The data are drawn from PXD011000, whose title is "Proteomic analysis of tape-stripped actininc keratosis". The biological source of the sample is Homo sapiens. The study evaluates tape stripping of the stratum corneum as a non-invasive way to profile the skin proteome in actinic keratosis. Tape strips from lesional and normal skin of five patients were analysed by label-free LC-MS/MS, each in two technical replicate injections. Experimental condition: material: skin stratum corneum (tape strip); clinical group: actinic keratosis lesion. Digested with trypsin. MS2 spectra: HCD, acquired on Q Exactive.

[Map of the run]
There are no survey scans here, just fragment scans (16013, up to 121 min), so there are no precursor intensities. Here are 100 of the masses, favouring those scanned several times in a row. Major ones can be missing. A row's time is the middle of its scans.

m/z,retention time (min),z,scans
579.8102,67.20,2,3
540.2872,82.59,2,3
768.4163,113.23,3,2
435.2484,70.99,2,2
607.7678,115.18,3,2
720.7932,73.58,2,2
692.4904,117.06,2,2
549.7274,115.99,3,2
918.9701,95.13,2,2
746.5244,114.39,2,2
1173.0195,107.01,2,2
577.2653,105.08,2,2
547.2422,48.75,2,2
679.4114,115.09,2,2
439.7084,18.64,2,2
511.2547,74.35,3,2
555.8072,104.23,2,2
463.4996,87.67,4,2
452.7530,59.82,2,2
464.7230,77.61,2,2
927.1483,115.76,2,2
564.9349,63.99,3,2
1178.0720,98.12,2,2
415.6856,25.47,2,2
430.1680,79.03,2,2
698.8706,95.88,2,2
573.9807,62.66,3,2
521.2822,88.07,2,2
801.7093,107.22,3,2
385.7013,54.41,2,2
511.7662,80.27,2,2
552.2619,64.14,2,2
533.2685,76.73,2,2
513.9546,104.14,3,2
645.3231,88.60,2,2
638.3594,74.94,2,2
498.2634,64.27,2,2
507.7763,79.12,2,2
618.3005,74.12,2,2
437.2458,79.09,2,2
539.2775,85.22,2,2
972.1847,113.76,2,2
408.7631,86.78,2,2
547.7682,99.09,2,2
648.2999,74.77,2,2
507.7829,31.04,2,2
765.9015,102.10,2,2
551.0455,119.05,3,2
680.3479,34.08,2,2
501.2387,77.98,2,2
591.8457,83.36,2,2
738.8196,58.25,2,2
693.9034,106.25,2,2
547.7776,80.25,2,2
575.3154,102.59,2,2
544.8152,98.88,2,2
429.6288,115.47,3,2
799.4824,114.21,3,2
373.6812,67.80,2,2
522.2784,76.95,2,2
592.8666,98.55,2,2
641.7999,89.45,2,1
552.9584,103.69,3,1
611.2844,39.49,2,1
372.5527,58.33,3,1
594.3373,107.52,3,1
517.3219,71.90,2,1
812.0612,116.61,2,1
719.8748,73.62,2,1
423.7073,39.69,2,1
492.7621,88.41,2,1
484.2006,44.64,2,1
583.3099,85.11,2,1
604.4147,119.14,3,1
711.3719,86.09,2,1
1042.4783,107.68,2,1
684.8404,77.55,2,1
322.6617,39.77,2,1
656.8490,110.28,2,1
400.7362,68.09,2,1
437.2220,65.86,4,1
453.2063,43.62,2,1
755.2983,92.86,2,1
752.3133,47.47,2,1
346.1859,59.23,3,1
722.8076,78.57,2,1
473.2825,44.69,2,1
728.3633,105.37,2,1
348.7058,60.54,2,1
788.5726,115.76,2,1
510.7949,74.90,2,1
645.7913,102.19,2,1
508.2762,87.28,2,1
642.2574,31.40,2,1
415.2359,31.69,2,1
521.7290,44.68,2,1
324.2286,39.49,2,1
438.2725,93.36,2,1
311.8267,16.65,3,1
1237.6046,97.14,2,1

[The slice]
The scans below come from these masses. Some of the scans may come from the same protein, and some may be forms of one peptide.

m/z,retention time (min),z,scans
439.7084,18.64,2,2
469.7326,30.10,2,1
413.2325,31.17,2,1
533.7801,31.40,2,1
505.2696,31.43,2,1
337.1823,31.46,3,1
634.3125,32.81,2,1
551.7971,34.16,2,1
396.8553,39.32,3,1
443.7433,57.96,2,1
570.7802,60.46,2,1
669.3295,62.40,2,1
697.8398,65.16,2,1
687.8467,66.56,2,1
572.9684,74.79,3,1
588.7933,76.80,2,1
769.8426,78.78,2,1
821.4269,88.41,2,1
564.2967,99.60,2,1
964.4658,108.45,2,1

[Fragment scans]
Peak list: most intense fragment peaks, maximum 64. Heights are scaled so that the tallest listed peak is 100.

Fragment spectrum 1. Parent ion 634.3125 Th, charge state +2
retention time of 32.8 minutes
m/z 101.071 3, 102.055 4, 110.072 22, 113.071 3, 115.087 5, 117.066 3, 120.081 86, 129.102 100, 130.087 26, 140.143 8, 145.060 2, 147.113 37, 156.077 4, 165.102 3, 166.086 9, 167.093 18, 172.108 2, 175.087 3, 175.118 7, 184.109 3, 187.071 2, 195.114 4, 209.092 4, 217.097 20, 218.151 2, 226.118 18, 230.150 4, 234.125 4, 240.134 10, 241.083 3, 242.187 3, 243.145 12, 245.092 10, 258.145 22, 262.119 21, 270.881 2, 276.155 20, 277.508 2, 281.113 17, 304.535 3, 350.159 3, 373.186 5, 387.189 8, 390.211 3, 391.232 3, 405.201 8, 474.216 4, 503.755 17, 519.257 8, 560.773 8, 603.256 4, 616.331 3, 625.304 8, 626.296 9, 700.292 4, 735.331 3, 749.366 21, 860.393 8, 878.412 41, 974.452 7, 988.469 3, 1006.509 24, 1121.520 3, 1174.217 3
Sequence: FNKEDTKEEK
ID confidence: high
What each peak is: 147.113 y1 | 276.155 y2 | 405.201 y3 | 749.366 y6 | 878.412 y7 | 1006.509 y8 | 503.755 y8^2 | 560.773 y9^2 | 262.119 b2 | 390.211 b3 | 519.257 b4 | 735.331 b6 | 1121.520 b9 | 129.102 y1-H2O | 130.087 y1-NH3 | 258.145 y2-H2O | 387.189 y3-H2O | 616.331 y5-H2O | 860.393 y7-H2O | 245.092 b2-NH3 | 373.186 b3-NH3 | 974.452 b8-H2O | 234.125 a2 | 625.304 precursor-H2O^2 | 230.150 int TK | 243.145 int NK | 102.055 immonium E | 120.081 immonium F

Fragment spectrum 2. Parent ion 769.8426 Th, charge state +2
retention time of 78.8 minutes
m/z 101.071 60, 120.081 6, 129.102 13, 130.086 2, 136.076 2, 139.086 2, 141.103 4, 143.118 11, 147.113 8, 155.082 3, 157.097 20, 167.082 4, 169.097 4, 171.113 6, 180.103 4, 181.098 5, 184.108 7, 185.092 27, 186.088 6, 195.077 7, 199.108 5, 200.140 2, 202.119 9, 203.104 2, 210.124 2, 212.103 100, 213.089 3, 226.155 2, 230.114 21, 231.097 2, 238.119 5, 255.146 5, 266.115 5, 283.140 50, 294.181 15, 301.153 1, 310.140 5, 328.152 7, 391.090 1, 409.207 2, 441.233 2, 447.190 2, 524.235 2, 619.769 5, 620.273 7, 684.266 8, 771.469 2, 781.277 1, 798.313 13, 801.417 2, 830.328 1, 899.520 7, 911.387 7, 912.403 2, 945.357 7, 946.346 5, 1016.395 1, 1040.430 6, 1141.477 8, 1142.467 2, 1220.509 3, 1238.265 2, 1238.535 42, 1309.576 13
Sequence: [Carbamidomethyl]-ATAPTELNC[Carbamidomethyl]DDFK
ID confidence: medium
What each peak is: 147.113 y1 | 294.181 y2 | 409.207 y3 | 524.235 y4 | 684.266 y5 | 798.313 y6 | 911.387 y7 | 1040.430 y8 | 1141.477 y9 | 1238.535 y10 | 619.769 y10^2 | 1309.576 y11 | 230.114 b2 | 301.153 b3 | 129.102 y1-H2O | 130.086 y1-NH3 | 781.277 y6-NH3 | 447.190 y7-H2O^2 | 212.103 b2-H2O | 283.140 b3-H2O | 101.071 a1 | 202.119 a2 | 141.103 int AP-CO | 169.097 int AP | 171.113 int PT-CO | 181.098 int PT-H2O | 199.108 int PT | 203.104 int TE-CO | 213.089 int TE-H2O | 231.097 int TE | 310.140 int PTE-H2O | 328.152 int PTE | 391.090 int C[Carbamidomethyl]DD | 441.233 int PTEL | 120.081 immonium F | 620.273 y10^2 M+1

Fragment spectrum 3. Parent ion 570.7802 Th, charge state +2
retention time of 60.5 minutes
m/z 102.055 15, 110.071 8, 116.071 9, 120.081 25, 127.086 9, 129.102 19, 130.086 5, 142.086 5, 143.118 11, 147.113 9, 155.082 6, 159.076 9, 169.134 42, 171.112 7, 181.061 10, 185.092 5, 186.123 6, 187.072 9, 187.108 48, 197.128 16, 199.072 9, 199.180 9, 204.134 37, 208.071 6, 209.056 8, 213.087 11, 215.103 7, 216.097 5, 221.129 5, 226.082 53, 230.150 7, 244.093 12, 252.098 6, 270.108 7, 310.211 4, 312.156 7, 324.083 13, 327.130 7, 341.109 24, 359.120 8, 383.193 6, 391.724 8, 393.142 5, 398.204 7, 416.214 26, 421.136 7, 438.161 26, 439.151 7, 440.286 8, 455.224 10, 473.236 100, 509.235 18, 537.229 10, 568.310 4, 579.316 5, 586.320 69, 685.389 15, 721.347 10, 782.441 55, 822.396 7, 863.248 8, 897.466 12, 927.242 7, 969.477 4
Sequence: ENDPVLGPDGK
ID confidence: high
What each peak is: 147.113 y1 | 204.134 y2 | 416.214 y4 | 473.236 y5 | 586.320 y6 | 685.389 y7 | 782.441 y8 | 391.724 y8^2 | 897.466 y9 | 244.093 b2 | 359.120 b3 | 822.396 b8 | 129.102 y1-H2O | 130.086 y1-NH3 | 186.123 y2-H2O | 187.108 y2-NH3 | 398.204 y4-H2O | 455.224 y5-H2O | 568.310 y6-H2O | 226.082 b2-H2O | 341.109 b3-H2O | 438.161 b4-H2O | 439.151 b4-NH3 | 537.229 b5-H2O | 102.055 a1 | 216.097 a2 | 127.086 int GP-CO | 143.118 int LG-CO | 155.082 int GP | 169.134 int PV-CO | 171.112 int LG | 185.092 int DP-CO | 197.128 int PV | 213.087 int DP | 270.108 int GPD | 310.211 int PVL | 312.156 int DPV | 327.130 int NDP | 383.193 int LGPD | 579.316 int PVLGPD

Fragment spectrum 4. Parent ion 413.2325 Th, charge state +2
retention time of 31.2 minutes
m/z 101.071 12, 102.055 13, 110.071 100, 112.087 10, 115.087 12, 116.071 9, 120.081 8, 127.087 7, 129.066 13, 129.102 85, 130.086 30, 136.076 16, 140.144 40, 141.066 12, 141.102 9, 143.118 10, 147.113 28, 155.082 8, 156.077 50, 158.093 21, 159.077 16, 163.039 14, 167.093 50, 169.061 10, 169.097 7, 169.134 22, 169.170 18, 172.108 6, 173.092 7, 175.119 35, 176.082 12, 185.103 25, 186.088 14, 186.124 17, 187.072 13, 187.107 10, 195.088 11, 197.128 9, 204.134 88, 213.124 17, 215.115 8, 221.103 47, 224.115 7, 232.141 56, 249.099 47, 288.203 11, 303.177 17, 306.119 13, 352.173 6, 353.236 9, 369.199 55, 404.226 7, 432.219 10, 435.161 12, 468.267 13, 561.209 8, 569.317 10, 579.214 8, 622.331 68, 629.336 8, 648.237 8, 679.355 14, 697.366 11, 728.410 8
Sequence: PVRGPDGK
ID confidence: high
What each peak is: 147.113 y1 | 204.134 y2 | 629.336 y6 | 728.410 y7 | 197.128 b2 | 353.236 b3 | 622.331 b6 | 679.355 b7 | 129.102 y1-H2O | 130.086 y1-NH3 | 186.124 y2-H2O | 187.107 y2-NH3 | 169.134 a2 | 404.226 precursor-H2O^2 | 112.087 immonium R-NH3

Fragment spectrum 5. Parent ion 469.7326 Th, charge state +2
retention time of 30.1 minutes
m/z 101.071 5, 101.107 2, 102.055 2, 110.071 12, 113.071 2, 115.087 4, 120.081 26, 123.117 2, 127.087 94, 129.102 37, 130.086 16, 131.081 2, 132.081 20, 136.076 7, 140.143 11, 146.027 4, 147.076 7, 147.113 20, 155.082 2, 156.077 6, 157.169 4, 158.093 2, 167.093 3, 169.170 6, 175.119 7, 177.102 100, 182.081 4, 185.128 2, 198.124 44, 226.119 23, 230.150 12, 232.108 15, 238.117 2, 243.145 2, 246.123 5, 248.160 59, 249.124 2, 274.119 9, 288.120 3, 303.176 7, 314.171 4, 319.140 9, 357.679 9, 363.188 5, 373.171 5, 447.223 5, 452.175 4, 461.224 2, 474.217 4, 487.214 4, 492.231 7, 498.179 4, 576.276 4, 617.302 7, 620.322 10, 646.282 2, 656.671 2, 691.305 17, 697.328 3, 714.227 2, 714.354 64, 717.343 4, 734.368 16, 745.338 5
Sequence: [Carbamidomethyl]-FNKEDTK
ID confidence: fairly high
What each peak is: 147.113 y1 | 248.160 y2 | 363.188 y3 | 492.231 y4 | 620.322 y5 | 734.368 y6 | 319.140 b2 | 576.276 b4 | 691.305 b5 | 129.102 y1-H2O | 130.086 y1-NH3 | 230.150 y2-H2O | 474.217 y4-H2O | 717.343 y6-NH3 | 177.102 a1 | 461.224 precursor-NH3^2 | 373.171 int KED | 487.214 int NKED | 101.107 immonium K | 102.055 immonium E | 120.081 immonium F

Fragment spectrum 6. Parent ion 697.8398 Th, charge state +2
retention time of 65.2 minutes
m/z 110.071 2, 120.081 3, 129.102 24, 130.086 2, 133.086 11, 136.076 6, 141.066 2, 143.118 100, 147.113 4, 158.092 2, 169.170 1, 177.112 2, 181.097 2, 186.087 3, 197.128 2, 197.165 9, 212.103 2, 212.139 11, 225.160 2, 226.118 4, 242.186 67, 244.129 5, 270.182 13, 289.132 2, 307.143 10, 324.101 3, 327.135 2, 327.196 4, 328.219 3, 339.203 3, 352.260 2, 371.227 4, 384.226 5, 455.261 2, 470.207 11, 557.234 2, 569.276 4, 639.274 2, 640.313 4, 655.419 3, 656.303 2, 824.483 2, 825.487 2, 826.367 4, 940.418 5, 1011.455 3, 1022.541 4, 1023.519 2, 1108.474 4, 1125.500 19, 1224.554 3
Sequence: [Carbamidomethyl]-LVNANGEAVYC[Carbamidomethyl]K
ID confidence: medium
What each peak is: 147.113 y1 | 307.143 y2 | 470.207 y3 | 569.276 y4 | 640.313 y5 | 940.418 y8 | 1011.455 y9 | 1125.500 y10 | 270.182 b2 | 384.226 b3 | 455.261 b4 | 129.102 y1-H2O | 130.086 y1-NH3 | 289.132 y2-H2O | 1108.474 y10-NH3 | 143.118 a1 | 242.186 a2 | 158.092 int NA-CO | 186.087 int NA | 324.101 int YC[Carbamidomethyl] | 136.076 immonium Y

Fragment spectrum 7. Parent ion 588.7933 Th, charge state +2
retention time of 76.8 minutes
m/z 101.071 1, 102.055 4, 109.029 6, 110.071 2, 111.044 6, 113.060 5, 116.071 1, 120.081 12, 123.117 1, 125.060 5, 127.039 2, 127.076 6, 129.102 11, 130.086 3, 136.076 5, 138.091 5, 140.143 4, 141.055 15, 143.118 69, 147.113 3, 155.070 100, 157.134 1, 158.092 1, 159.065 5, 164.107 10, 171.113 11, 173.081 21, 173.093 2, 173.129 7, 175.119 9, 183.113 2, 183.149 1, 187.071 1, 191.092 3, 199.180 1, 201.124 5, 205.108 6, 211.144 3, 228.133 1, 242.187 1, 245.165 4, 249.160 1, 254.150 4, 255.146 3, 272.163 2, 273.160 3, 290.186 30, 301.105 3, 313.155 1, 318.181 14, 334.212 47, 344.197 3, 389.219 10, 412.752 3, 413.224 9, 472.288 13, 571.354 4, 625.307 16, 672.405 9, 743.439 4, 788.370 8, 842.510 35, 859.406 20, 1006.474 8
Sequence: [Carbamidomethyl]-LFAYPDTHR
ID confidence: fairly high
What each peak is: 175.119 y1 | 413.224 y3 | 625.307 y5 | 313.155 y5^2 | 788.370 y6 | 859.406 y7 | 1006.474 y8 | 171.113 b1 | 318.181 b2 | 389.219 b3 | 158.092 y1-NH3 | 143.118 a1 | 290.186 a2 | 110.071 immonium H | 120.081 immonium F | 136.076 immonium Y

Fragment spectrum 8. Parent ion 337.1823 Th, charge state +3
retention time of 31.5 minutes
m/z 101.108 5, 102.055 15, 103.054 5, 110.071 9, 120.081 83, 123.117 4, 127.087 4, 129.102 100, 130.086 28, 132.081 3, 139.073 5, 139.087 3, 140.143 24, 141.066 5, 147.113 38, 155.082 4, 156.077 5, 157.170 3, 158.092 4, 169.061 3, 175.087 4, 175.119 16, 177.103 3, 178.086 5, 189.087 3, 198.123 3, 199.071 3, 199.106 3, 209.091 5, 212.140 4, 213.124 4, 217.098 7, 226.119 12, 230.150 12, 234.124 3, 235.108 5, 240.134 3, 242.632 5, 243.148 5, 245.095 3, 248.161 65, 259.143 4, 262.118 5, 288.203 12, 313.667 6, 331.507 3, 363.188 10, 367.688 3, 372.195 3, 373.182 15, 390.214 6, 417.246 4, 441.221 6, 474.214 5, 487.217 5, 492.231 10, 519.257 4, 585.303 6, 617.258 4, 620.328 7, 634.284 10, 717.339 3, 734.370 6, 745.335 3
Compared with scan 5, this peptide measures about 71.07 Da heavier. Recurring here: that scan's y1, y2, y3, y4, y5 and y6. Shifted by that mass: scan 5's b2 to 390.214 (b3 here).
Sequence: KFNKEDTK
ID confidence: high
What each peak is: 147.113 y1 | 248.161 y2 | 363.188 y3 | 492.231 y4 | 620.328 y5 | 734.370 y6 | 367.688 y6^2 | 441.221 y7^2 | 390.214 b3 | 129.102 y1-H2O | 130.086 y1-NH3 | 230.150 y2-H2O | 717.339 y6-NH3 | 259.143 b2-NH3 | 101.108 a1 | 331.507 precursor-NH3^3 | 234.124 int FN-CO | 262.118 int FN | 487.217 int NKED | 519.257 int FNKE | 102.055 immonium E | 120.081 immonium F

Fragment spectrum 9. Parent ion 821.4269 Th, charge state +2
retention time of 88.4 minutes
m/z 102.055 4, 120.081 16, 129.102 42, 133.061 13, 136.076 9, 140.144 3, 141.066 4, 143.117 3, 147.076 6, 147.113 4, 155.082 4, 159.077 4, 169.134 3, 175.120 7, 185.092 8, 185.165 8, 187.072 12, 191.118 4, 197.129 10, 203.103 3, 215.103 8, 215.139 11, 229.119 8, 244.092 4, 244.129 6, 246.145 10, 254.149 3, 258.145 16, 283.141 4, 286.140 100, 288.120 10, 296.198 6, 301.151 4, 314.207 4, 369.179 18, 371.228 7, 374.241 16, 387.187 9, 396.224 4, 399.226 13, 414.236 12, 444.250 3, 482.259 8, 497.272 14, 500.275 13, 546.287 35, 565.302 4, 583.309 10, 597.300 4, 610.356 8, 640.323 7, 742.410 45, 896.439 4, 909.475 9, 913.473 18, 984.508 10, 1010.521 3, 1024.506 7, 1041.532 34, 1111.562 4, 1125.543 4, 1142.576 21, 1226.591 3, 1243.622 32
Sequence: ADVLTTGAGNPVGDKLN
ID confidence: high
What each peak is: 133.061 y1 | 246.145 y2 | 374.241 y3 | 546.287 y5 | 742.410 y7 | 913.473 y9 | 984.508 y10 | 1041.532 y11 | 1142.576 y12 | 1243.622 y13 | 187.072 b2 | 286.140 b3 | 399.226 b4 | 500.275 b5 | 229.119 y2-NH3 | 896.439 y9-NH3 | 1024.506 y11-NH3 | 1125.543 y12-NH3 | 1226.591 y13-NH3 | 482.259 b5-H2O | 583.309 b6-H2O | 640.323 b7-H2O | 159.077 a2 | 258.145 a3 | 371.228 a4 | 169.134 int PV-CO | 185.092 int TT-H2O | 197.129 int PV | 203.103 int TT | 215.103 int DV | 215.139 int LT | 244.129 int DK | 254.149 int PVG | 296.198 int VLT-H2O | 301.151 int GDK | 314.207 int VLT | 369.179 int PVGD | 414.236 int GDKL | 497.272 int PVGDK | 610.356 int PVGDKL

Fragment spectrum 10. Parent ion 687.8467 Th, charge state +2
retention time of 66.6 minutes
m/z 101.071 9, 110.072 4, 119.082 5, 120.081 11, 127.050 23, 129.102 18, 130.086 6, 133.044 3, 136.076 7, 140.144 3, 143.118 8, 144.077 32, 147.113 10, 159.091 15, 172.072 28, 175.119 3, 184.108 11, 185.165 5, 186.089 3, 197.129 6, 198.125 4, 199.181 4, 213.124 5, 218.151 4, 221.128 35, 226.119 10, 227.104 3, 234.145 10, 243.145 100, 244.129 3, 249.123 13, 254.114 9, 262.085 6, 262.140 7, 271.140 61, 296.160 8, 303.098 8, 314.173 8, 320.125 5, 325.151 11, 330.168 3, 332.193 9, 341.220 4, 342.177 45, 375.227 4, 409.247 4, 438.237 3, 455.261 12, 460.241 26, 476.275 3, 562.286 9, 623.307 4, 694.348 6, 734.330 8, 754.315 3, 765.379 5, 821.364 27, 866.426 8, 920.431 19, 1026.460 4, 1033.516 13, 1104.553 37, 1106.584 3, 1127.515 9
Sequence: [Carbamidomethyl]-NVALVSGDTENAK
ID confidence: medium
What each peak is: 147.113 y1 | 218.151 y2 | 332.193 y3 | 562.286 y5 | 734.330 y7 | 821.364 y8 | 920.431 y9 | 1033.516 y10 | 1104.553 y11 | 172.072 b1 | 271.140 b2 | 342.177 b3 | 455.261 b4 | 129.102 y1-H2O | 130.086 y1-NH3 | 254.114 b2-NH3 | 325.151 b3-NH3 | 438.237 b4-NH3 | 144.077 a1 | 243.145 a2 | 186.089 int NA | 226.119 int VSG-H2O | 244.129 int VSG

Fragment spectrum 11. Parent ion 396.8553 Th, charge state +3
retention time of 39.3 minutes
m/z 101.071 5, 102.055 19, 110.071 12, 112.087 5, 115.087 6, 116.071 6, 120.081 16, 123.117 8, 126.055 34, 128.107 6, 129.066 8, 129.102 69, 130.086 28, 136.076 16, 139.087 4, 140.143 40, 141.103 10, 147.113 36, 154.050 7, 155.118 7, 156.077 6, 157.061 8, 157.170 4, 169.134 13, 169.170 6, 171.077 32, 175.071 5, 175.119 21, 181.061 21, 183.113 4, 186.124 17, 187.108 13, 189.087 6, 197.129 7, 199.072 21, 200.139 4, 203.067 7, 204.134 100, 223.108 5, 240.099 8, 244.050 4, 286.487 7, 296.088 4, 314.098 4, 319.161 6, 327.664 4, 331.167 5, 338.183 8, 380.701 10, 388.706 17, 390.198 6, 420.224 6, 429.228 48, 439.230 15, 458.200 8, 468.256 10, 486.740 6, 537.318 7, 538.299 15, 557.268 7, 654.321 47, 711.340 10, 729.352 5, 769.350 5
Sequence: ESDPVRDADGK
ID confidence: high
What each peak is: 147.113 y1 | 204.134 y2 | 319.161 y3 | 390.198 y4 | 331.167 y6^2 | 380.701 y7^2 | 429.228 y8^2 | 286.487 y8^3 | 486.740 y9^2 | 129.102 y1-H2O | 130.086 y1-NH3 | 186.124 y2-H2O | 187.108 y2-NH3 | 420.224 y8-H2O^2 | 199.072 b2-H2O | 314.098 b3-H2O | 102.055 a1 | 189.087 a2 | 458.200 int RDAD | 468.256 int DPVR | 654.321 int PVRDAD | 112.087 immonium R-NH3

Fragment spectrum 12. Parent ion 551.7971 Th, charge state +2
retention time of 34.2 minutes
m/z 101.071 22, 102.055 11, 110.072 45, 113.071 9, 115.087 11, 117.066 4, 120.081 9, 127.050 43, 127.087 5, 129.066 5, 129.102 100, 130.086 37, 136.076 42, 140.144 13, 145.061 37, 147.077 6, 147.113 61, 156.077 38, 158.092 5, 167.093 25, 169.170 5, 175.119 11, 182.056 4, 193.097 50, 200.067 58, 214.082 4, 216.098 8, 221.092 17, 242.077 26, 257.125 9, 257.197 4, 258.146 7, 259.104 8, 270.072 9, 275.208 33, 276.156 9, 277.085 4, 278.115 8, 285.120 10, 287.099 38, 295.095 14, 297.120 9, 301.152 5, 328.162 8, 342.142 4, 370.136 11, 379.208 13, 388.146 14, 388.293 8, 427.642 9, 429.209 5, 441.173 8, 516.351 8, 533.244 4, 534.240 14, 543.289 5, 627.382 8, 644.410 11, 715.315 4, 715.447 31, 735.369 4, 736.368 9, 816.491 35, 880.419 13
Sequence: [Carbamidomethyl]-DNTAQQIKK
ID confidence: low
Lower-ranked matches: D[Carbamidomethyl]NTAQQIKK, very low
Localization is not certain.
What each peak is for the first candidate: 147.113 y1 | 275.208 y2 | 388.293 y3 | 516.351 y4 | 644.410 y5 | 715.447 y6 | 816.491 y7 | 287.099 b2 | 388.146 b3 | 129.102 y1-H2O | 130.086 y1-NH3 | 257.197 y2-H2O | 627.382 y5-NH3 | 270.072 b2-NH3 | 370.136 b3-H2O | 441.173 b4-H2O | 145.061 a1 | 259.104 a2 | 543.289 precursor-NH3^2 | 301.152 int TAQ | 328.162 int AQQ | 429.209 int TAQQ | 101.071 immonium Q

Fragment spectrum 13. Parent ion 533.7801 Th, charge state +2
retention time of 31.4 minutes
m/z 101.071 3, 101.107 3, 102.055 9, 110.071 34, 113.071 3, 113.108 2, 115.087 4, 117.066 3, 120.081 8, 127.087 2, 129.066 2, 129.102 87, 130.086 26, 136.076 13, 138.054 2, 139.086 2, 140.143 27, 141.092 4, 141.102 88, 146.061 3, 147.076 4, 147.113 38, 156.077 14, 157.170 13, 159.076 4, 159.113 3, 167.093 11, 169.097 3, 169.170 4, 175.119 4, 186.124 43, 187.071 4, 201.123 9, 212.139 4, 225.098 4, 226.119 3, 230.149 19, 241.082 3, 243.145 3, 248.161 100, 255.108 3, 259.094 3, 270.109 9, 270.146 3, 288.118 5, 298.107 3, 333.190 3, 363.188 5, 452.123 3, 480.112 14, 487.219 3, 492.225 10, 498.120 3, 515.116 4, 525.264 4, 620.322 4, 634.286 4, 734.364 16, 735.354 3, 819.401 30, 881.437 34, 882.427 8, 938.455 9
Relative to scan 8, the neutral mass is about 57.02 Da heavier. Shared peaks include scan 8's y1, y2, y3, y4, y5 and y6.
Sequence: [Carbamidomethyl]-KFNKEDTK
ID confidence: medium
Lower-ranked matches: K[Carbamidomethyl]FNKEDTK, very low
Localization is not certain.
What each peak is for the first candidate: 147.113 y1 | 248.161 y2 | 363.188 y3 | 492.225 y4 | 620.322 y5 | 734.364 y6 | 881.437 y7 | 186.124 b1 | 333.190 b2 | 819.401 b6 | 129.102 y1-H2O | 130.086 y1-NH3 | 230.149 y2-H2O | 525.264 precursor-NH3^2 | 243.145 int NK | 487.219 int NKED | 101.107 immonium K | 102.055 immonium E | 120.081 immonium F

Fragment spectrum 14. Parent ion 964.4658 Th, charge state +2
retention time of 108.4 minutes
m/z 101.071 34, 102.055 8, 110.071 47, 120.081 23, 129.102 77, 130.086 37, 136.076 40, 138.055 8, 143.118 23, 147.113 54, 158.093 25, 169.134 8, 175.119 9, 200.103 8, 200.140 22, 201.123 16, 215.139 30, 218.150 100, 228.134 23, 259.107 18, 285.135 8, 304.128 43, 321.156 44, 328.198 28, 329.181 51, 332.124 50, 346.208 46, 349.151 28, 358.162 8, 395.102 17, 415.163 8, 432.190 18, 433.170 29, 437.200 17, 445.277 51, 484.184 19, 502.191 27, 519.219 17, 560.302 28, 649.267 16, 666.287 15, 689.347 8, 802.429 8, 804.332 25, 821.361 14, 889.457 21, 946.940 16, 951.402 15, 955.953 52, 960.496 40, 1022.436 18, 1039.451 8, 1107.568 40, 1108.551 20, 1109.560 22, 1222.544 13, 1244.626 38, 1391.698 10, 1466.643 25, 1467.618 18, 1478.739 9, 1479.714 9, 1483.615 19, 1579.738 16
Sequence: unidentified

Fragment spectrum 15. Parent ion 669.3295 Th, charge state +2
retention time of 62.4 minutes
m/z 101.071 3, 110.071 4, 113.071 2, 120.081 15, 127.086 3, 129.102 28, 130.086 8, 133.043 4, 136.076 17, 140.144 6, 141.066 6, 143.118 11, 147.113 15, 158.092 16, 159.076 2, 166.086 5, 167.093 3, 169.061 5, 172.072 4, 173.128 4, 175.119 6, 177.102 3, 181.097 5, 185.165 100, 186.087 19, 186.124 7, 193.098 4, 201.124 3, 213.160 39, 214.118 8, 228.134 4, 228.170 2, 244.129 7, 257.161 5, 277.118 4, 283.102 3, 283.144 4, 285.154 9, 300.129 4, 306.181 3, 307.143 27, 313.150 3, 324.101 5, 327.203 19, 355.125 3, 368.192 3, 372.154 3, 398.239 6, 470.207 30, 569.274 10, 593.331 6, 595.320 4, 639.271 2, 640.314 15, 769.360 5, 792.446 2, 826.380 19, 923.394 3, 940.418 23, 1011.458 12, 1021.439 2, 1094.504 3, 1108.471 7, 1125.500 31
Sequence: LVNANGEAVYC[Carbamidomethyl]K
ID confidence: high
What each peak is: 147.113 y1 | 307.143 y2 | 470.207 y3 | 569.274 y4 | 640.314 y5 | 769.360 y6 | 826.380 y7 | 940.418 y8 | 1011.458 y9 | 1125.500 y10 | 213.160 b2 | 327.203 b3 | 398.239 b4 | 129.102 y1-H2O | 130.086 y1-NH3 | 923.394 y8-NH3 | 1108.471 y10-NH3 | 185.165 a2 | 158.092 int NA-CO | 172.072 int NG | 186.087 int NA | 186.124 int VN-CO | 214.118 int VN | 285.154 int VNA | 300.129 int NAN | 324.101 int YC[Carbamidomethyl] | 372.154 int ANGE | 133.043 immonium C(cam) | 136.076 immonium Y

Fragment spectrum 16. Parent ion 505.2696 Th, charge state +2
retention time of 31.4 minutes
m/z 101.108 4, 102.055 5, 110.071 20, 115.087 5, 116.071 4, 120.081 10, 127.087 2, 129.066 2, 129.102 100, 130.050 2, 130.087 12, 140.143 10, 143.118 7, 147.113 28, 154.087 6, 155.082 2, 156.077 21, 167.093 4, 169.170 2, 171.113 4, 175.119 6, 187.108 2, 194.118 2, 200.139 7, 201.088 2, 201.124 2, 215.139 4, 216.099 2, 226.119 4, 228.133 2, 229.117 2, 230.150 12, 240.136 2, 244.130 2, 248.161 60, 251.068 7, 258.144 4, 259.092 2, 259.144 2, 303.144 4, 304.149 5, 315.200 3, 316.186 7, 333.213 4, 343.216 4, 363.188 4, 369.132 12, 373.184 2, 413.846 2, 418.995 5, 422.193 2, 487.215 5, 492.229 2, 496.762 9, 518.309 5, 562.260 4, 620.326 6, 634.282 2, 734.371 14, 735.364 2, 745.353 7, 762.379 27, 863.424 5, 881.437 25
Same neutral mass as scan 8, at another charge and at about the same time. Recurring here: that scan's y1, y2, y3, y4, y5 and y6.
Sequence: KFNKEDTK
ID confidence: high
What each peak is: 147.113 y1 | 248.161 y2 | 363.188 y3 | 492.229 y4 | 620.326 y5 | 734.371 y6 | 881.437 y7 | 518.309 b4 | 762.379 b6 | 863.424 b7 | 129.102 y1-H2O | 130.087 y1-NH3 | 230.150 y2-H2O | 259.144 b2-NH3 | 373.184 b3-NH3 | 745.353 b6-NH3 | 101.108 a1 | 496.762 precursor-NH3^2 | 240.136 int KE-H2O | 258.144 int KE | 487.215 int NKED | 102.055 immonium E | 120.081 immonium F

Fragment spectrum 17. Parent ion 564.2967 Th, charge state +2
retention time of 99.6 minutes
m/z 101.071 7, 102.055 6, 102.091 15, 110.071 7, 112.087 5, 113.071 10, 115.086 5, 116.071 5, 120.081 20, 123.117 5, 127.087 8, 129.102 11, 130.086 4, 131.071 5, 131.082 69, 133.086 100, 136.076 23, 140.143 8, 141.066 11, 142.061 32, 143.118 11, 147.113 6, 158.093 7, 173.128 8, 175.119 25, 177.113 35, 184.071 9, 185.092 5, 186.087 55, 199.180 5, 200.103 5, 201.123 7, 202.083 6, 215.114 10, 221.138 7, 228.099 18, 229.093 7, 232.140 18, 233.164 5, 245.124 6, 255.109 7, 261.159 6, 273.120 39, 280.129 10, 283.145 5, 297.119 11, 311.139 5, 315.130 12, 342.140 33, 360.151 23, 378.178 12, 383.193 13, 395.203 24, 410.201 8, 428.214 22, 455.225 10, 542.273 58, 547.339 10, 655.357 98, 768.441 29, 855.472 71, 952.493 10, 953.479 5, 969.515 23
Sequence: [Carbamidomethyl]-TNSILFYGR
ID confidence: fairly high
What each peak is: 175.119 y1 | 232.140 y2 | 395.203 y3 | 542.273 y4 | 655.357 y5 | 768.441 y6 | 855.472 y7 | 969.515 y8 | 273.120 b2 | 360.151 b3 | 953.479 b8 | 158.093 y1-NH3 | 215.114 y2-NH3 | 378.178 y3-NH3 | 952.493 y8-NH3 | 255.109 b2-H2O | 342.140 b3-H2O | 455.225 b4-H2O | 131.082 a1 | 245.124 a2 | 173.128 int SI-CO | 184.071 int NS-H2O | 201.123 int SI | 202.083 int NS | 233.164 int LF-CO | 261.159 int LF | 283.145 int FY-CO | 311.139 int FY | 112.087 immonium R-NH3 | 120.081 immonium F | 136.076 immonium Y

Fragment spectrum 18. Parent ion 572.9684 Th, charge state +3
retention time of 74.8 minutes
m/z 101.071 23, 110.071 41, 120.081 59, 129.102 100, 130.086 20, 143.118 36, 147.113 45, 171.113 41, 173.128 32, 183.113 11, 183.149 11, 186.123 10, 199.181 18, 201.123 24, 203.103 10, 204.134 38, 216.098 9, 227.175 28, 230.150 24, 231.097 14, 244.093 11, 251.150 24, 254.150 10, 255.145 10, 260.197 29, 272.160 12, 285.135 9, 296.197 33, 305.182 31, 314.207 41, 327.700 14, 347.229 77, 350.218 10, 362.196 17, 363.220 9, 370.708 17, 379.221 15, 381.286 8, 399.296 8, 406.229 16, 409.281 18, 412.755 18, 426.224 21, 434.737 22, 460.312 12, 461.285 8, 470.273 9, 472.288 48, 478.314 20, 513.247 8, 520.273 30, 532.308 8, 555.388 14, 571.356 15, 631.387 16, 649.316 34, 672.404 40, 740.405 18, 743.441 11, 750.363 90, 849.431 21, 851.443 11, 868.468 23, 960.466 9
Sequence: KVLHFDQVTENTTGK
ID confidence: high
What each peak is: 147.113 y1 | 204.134 y2 | 305.182 y3 | 406.229 y4 | 520.273 y5 | 649.316 y6 | 750.363 y7 | 849.431 y8 | 478.314 b4 | 740.405 b6 | 370.708 b6^2 | 868.468 b7 | 434.737 b7^2 | 129.102 y1-H2O | 130.086 y1-NH3 | 186.123 y2-H2O | 960.466 y9-NH3 | 461.285 b4-NH3 | 362.196 b6-NH3^2 | 851.443 b7-NH3 | 426.224 b7-NH3^2 | 350.218 int VLH | 513.247 int LHFD | 101.071 immonium Q | 110.071 immonium H | 120.081 immonium F

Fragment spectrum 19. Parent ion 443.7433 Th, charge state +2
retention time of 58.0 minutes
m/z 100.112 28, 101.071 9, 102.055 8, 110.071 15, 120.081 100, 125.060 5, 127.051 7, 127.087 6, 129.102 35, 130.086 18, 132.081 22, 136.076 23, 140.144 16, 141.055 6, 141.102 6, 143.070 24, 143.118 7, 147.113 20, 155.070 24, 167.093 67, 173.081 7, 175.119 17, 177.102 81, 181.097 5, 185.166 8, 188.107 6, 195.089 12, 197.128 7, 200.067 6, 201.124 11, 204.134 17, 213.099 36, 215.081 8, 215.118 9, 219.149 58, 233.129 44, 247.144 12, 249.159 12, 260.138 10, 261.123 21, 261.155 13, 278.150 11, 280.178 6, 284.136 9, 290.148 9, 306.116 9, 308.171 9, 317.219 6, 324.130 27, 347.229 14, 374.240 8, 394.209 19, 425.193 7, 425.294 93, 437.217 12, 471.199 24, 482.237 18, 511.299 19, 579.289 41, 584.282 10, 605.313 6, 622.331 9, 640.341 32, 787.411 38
Sequence: VFEH[Carbamidomethyl]IGK
ID confidence: medium
What each peak is: 147.113 y1 | 204.134 y2 | 317.219 y3 | 511.299 y4 | 640.341 y5 | 787.411 y6 | 394.209 y6^2 | 247.144 b2 | 129.102 y1-H2O | 130.086 y1-NH3 | 622.331 y5-H2O | 219.149 a2 | 437.217 int EH[Carbamidomethyl]I | 471.199 int FEH[Carbamidomethyl] | 584.282 int FEH[Carbamidomethyl]I | 102.055 immonium E | 110.071 immonium H | 120.081 immonium F

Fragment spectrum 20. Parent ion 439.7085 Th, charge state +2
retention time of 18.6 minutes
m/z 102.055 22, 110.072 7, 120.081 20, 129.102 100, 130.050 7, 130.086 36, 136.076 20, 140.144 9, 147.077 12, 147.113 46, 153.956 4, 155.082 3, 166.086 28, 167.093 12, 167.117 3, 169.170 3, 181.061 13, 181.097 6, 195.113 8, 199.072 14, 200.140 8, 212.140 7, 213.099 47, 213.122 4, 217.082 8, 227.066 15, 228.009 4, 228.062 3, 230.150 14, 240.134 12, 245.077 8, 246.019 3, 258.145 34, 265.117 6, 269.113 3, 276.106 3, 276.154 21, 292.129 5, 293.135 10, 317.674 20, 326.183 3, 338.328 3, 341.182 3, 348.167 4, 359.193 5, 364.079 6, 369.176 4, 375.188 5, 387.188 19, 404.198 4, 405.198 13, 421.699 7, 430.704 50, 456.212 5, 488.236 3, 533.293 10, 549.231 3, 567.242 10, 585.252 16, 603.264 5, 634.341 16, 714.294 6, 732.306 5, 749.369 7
Compared with scan 1, this peptide measures about 389.21 Da lighter. Shared peaks include that scan's y1, y2, y3 and y6. Shifted by that mass: that scan's b9 to 732.306 (b6 here).
Sequence: EDTKEEK
ID confidence: high
What each peak is: 147.113 y1 | 276.154 y2 | 405.198 y3 | 533.293 y4 | 634.341 y5 | 317.674 y5^2 | 749.369 y6 | 375.188 y6^2 | 245.077 b2 | 603.264 b5 | 732.306 b6 | 129.102 y1-H2O | 130.086 y1-NH3 | 258.145 y2-H2O | 387.188 y3-H2O | 227.066 b2-H2O | 456.212 b4-H2O | 585.252 b5-H2O | 714.294 b6-H2O | 102.055 a1 | 217.082 a2 | 430.704 precursor-H2O^2 | 212.140 int TK-H2O | 230.150 int TK | 341.182 int TKE-H2O | 359.193 int TKE | 488.236 int TKEE

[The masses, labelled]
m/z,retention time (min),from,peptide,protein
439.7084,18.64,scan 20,EDTKEEK,SERPINB3
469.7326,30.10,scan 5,[Carbamidomethyl]-FNKEDTK,SERPINB3
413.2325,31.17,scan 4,PVRGPDGK,SPINK5
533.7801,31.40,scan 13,[Carbamidomethyl]-KFNKEDTK (site uncertain),SERPINB3
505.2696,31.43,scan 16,KFNKEDTK,SERPINB3
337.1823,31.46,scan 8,KFNKEDTK,SERPINB3
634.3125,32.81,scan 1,FNKEDTKEEK,SERPINB3
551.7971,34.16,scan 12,[Carbamidomethyl]-DNTAQQIKK (uncertain),"SERPINB3, if the peptide is right"
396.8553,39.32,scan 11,ESDPVRDADGK,SPINK5
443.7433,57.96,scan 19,VFEH[Carbamidomethyl]IGK (uncertain),"CAT, if the peptide is right"
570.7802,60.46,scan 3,ENDPVLGPDGK,SPINK5
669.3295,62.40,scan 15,LVNANGEAVYC[Carbamidomethyl]K,CAT
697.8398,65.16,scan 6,[Carbamidomethyl]-LVNANGEAVYC[Carbamidomethyl]K (uncertain),"CAT, if the peptide is right"
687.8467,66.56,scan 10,[Carbamidomethyl]-NVALVSGDTENAK (uncertain),"ECM1, if the peptide is right"
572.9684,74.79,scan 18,KVLHFDQVTENTTGK,SERPINB3
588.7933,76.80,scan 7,[Carbamidomethyl]-LFAYPDTHR,CAT
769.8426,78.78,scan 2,[Carbamidomethyl]-ATAPTELNC[Carbamidomethyl]DDFK (uncertain),"SPINK5, if the peptide is right"
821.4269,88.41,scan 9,ADVLTTGAGNPVGDKLN,CAT
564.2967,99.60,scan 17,[Carbamidomethyl]-TNSILFYGR,SERPINB3 (or a close relative)
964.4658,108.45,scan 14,no label,-

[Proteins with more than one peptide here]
- Scans 1, 5, 8, 13, 16, 17, 18 and 20: 6 peptides of Serpin B3 (SERPINB3, P29508). These scans cover residues 55-69, 189-199 and 378-386 of its 390 residues. 1 of the peptides could also come from a close relative. Scan 12 may belong here too.
- Scans 3, 4 and 11: 3 peptides of Serine protease inhibitor Kazal-type 5 (SPINK5, Q9NQ38). These scans cover residues 178-188, 516-523 and 724-734 of its 1064 residues. Scan 2 may belong here too.
- Scans 7, 9 and 15: 3 peptides of Catalase (CAT, P04040). These scans cover residues 24-40, 222-233 and 355-363 of its 527 residues. Scans 6 and 19 may belong here too.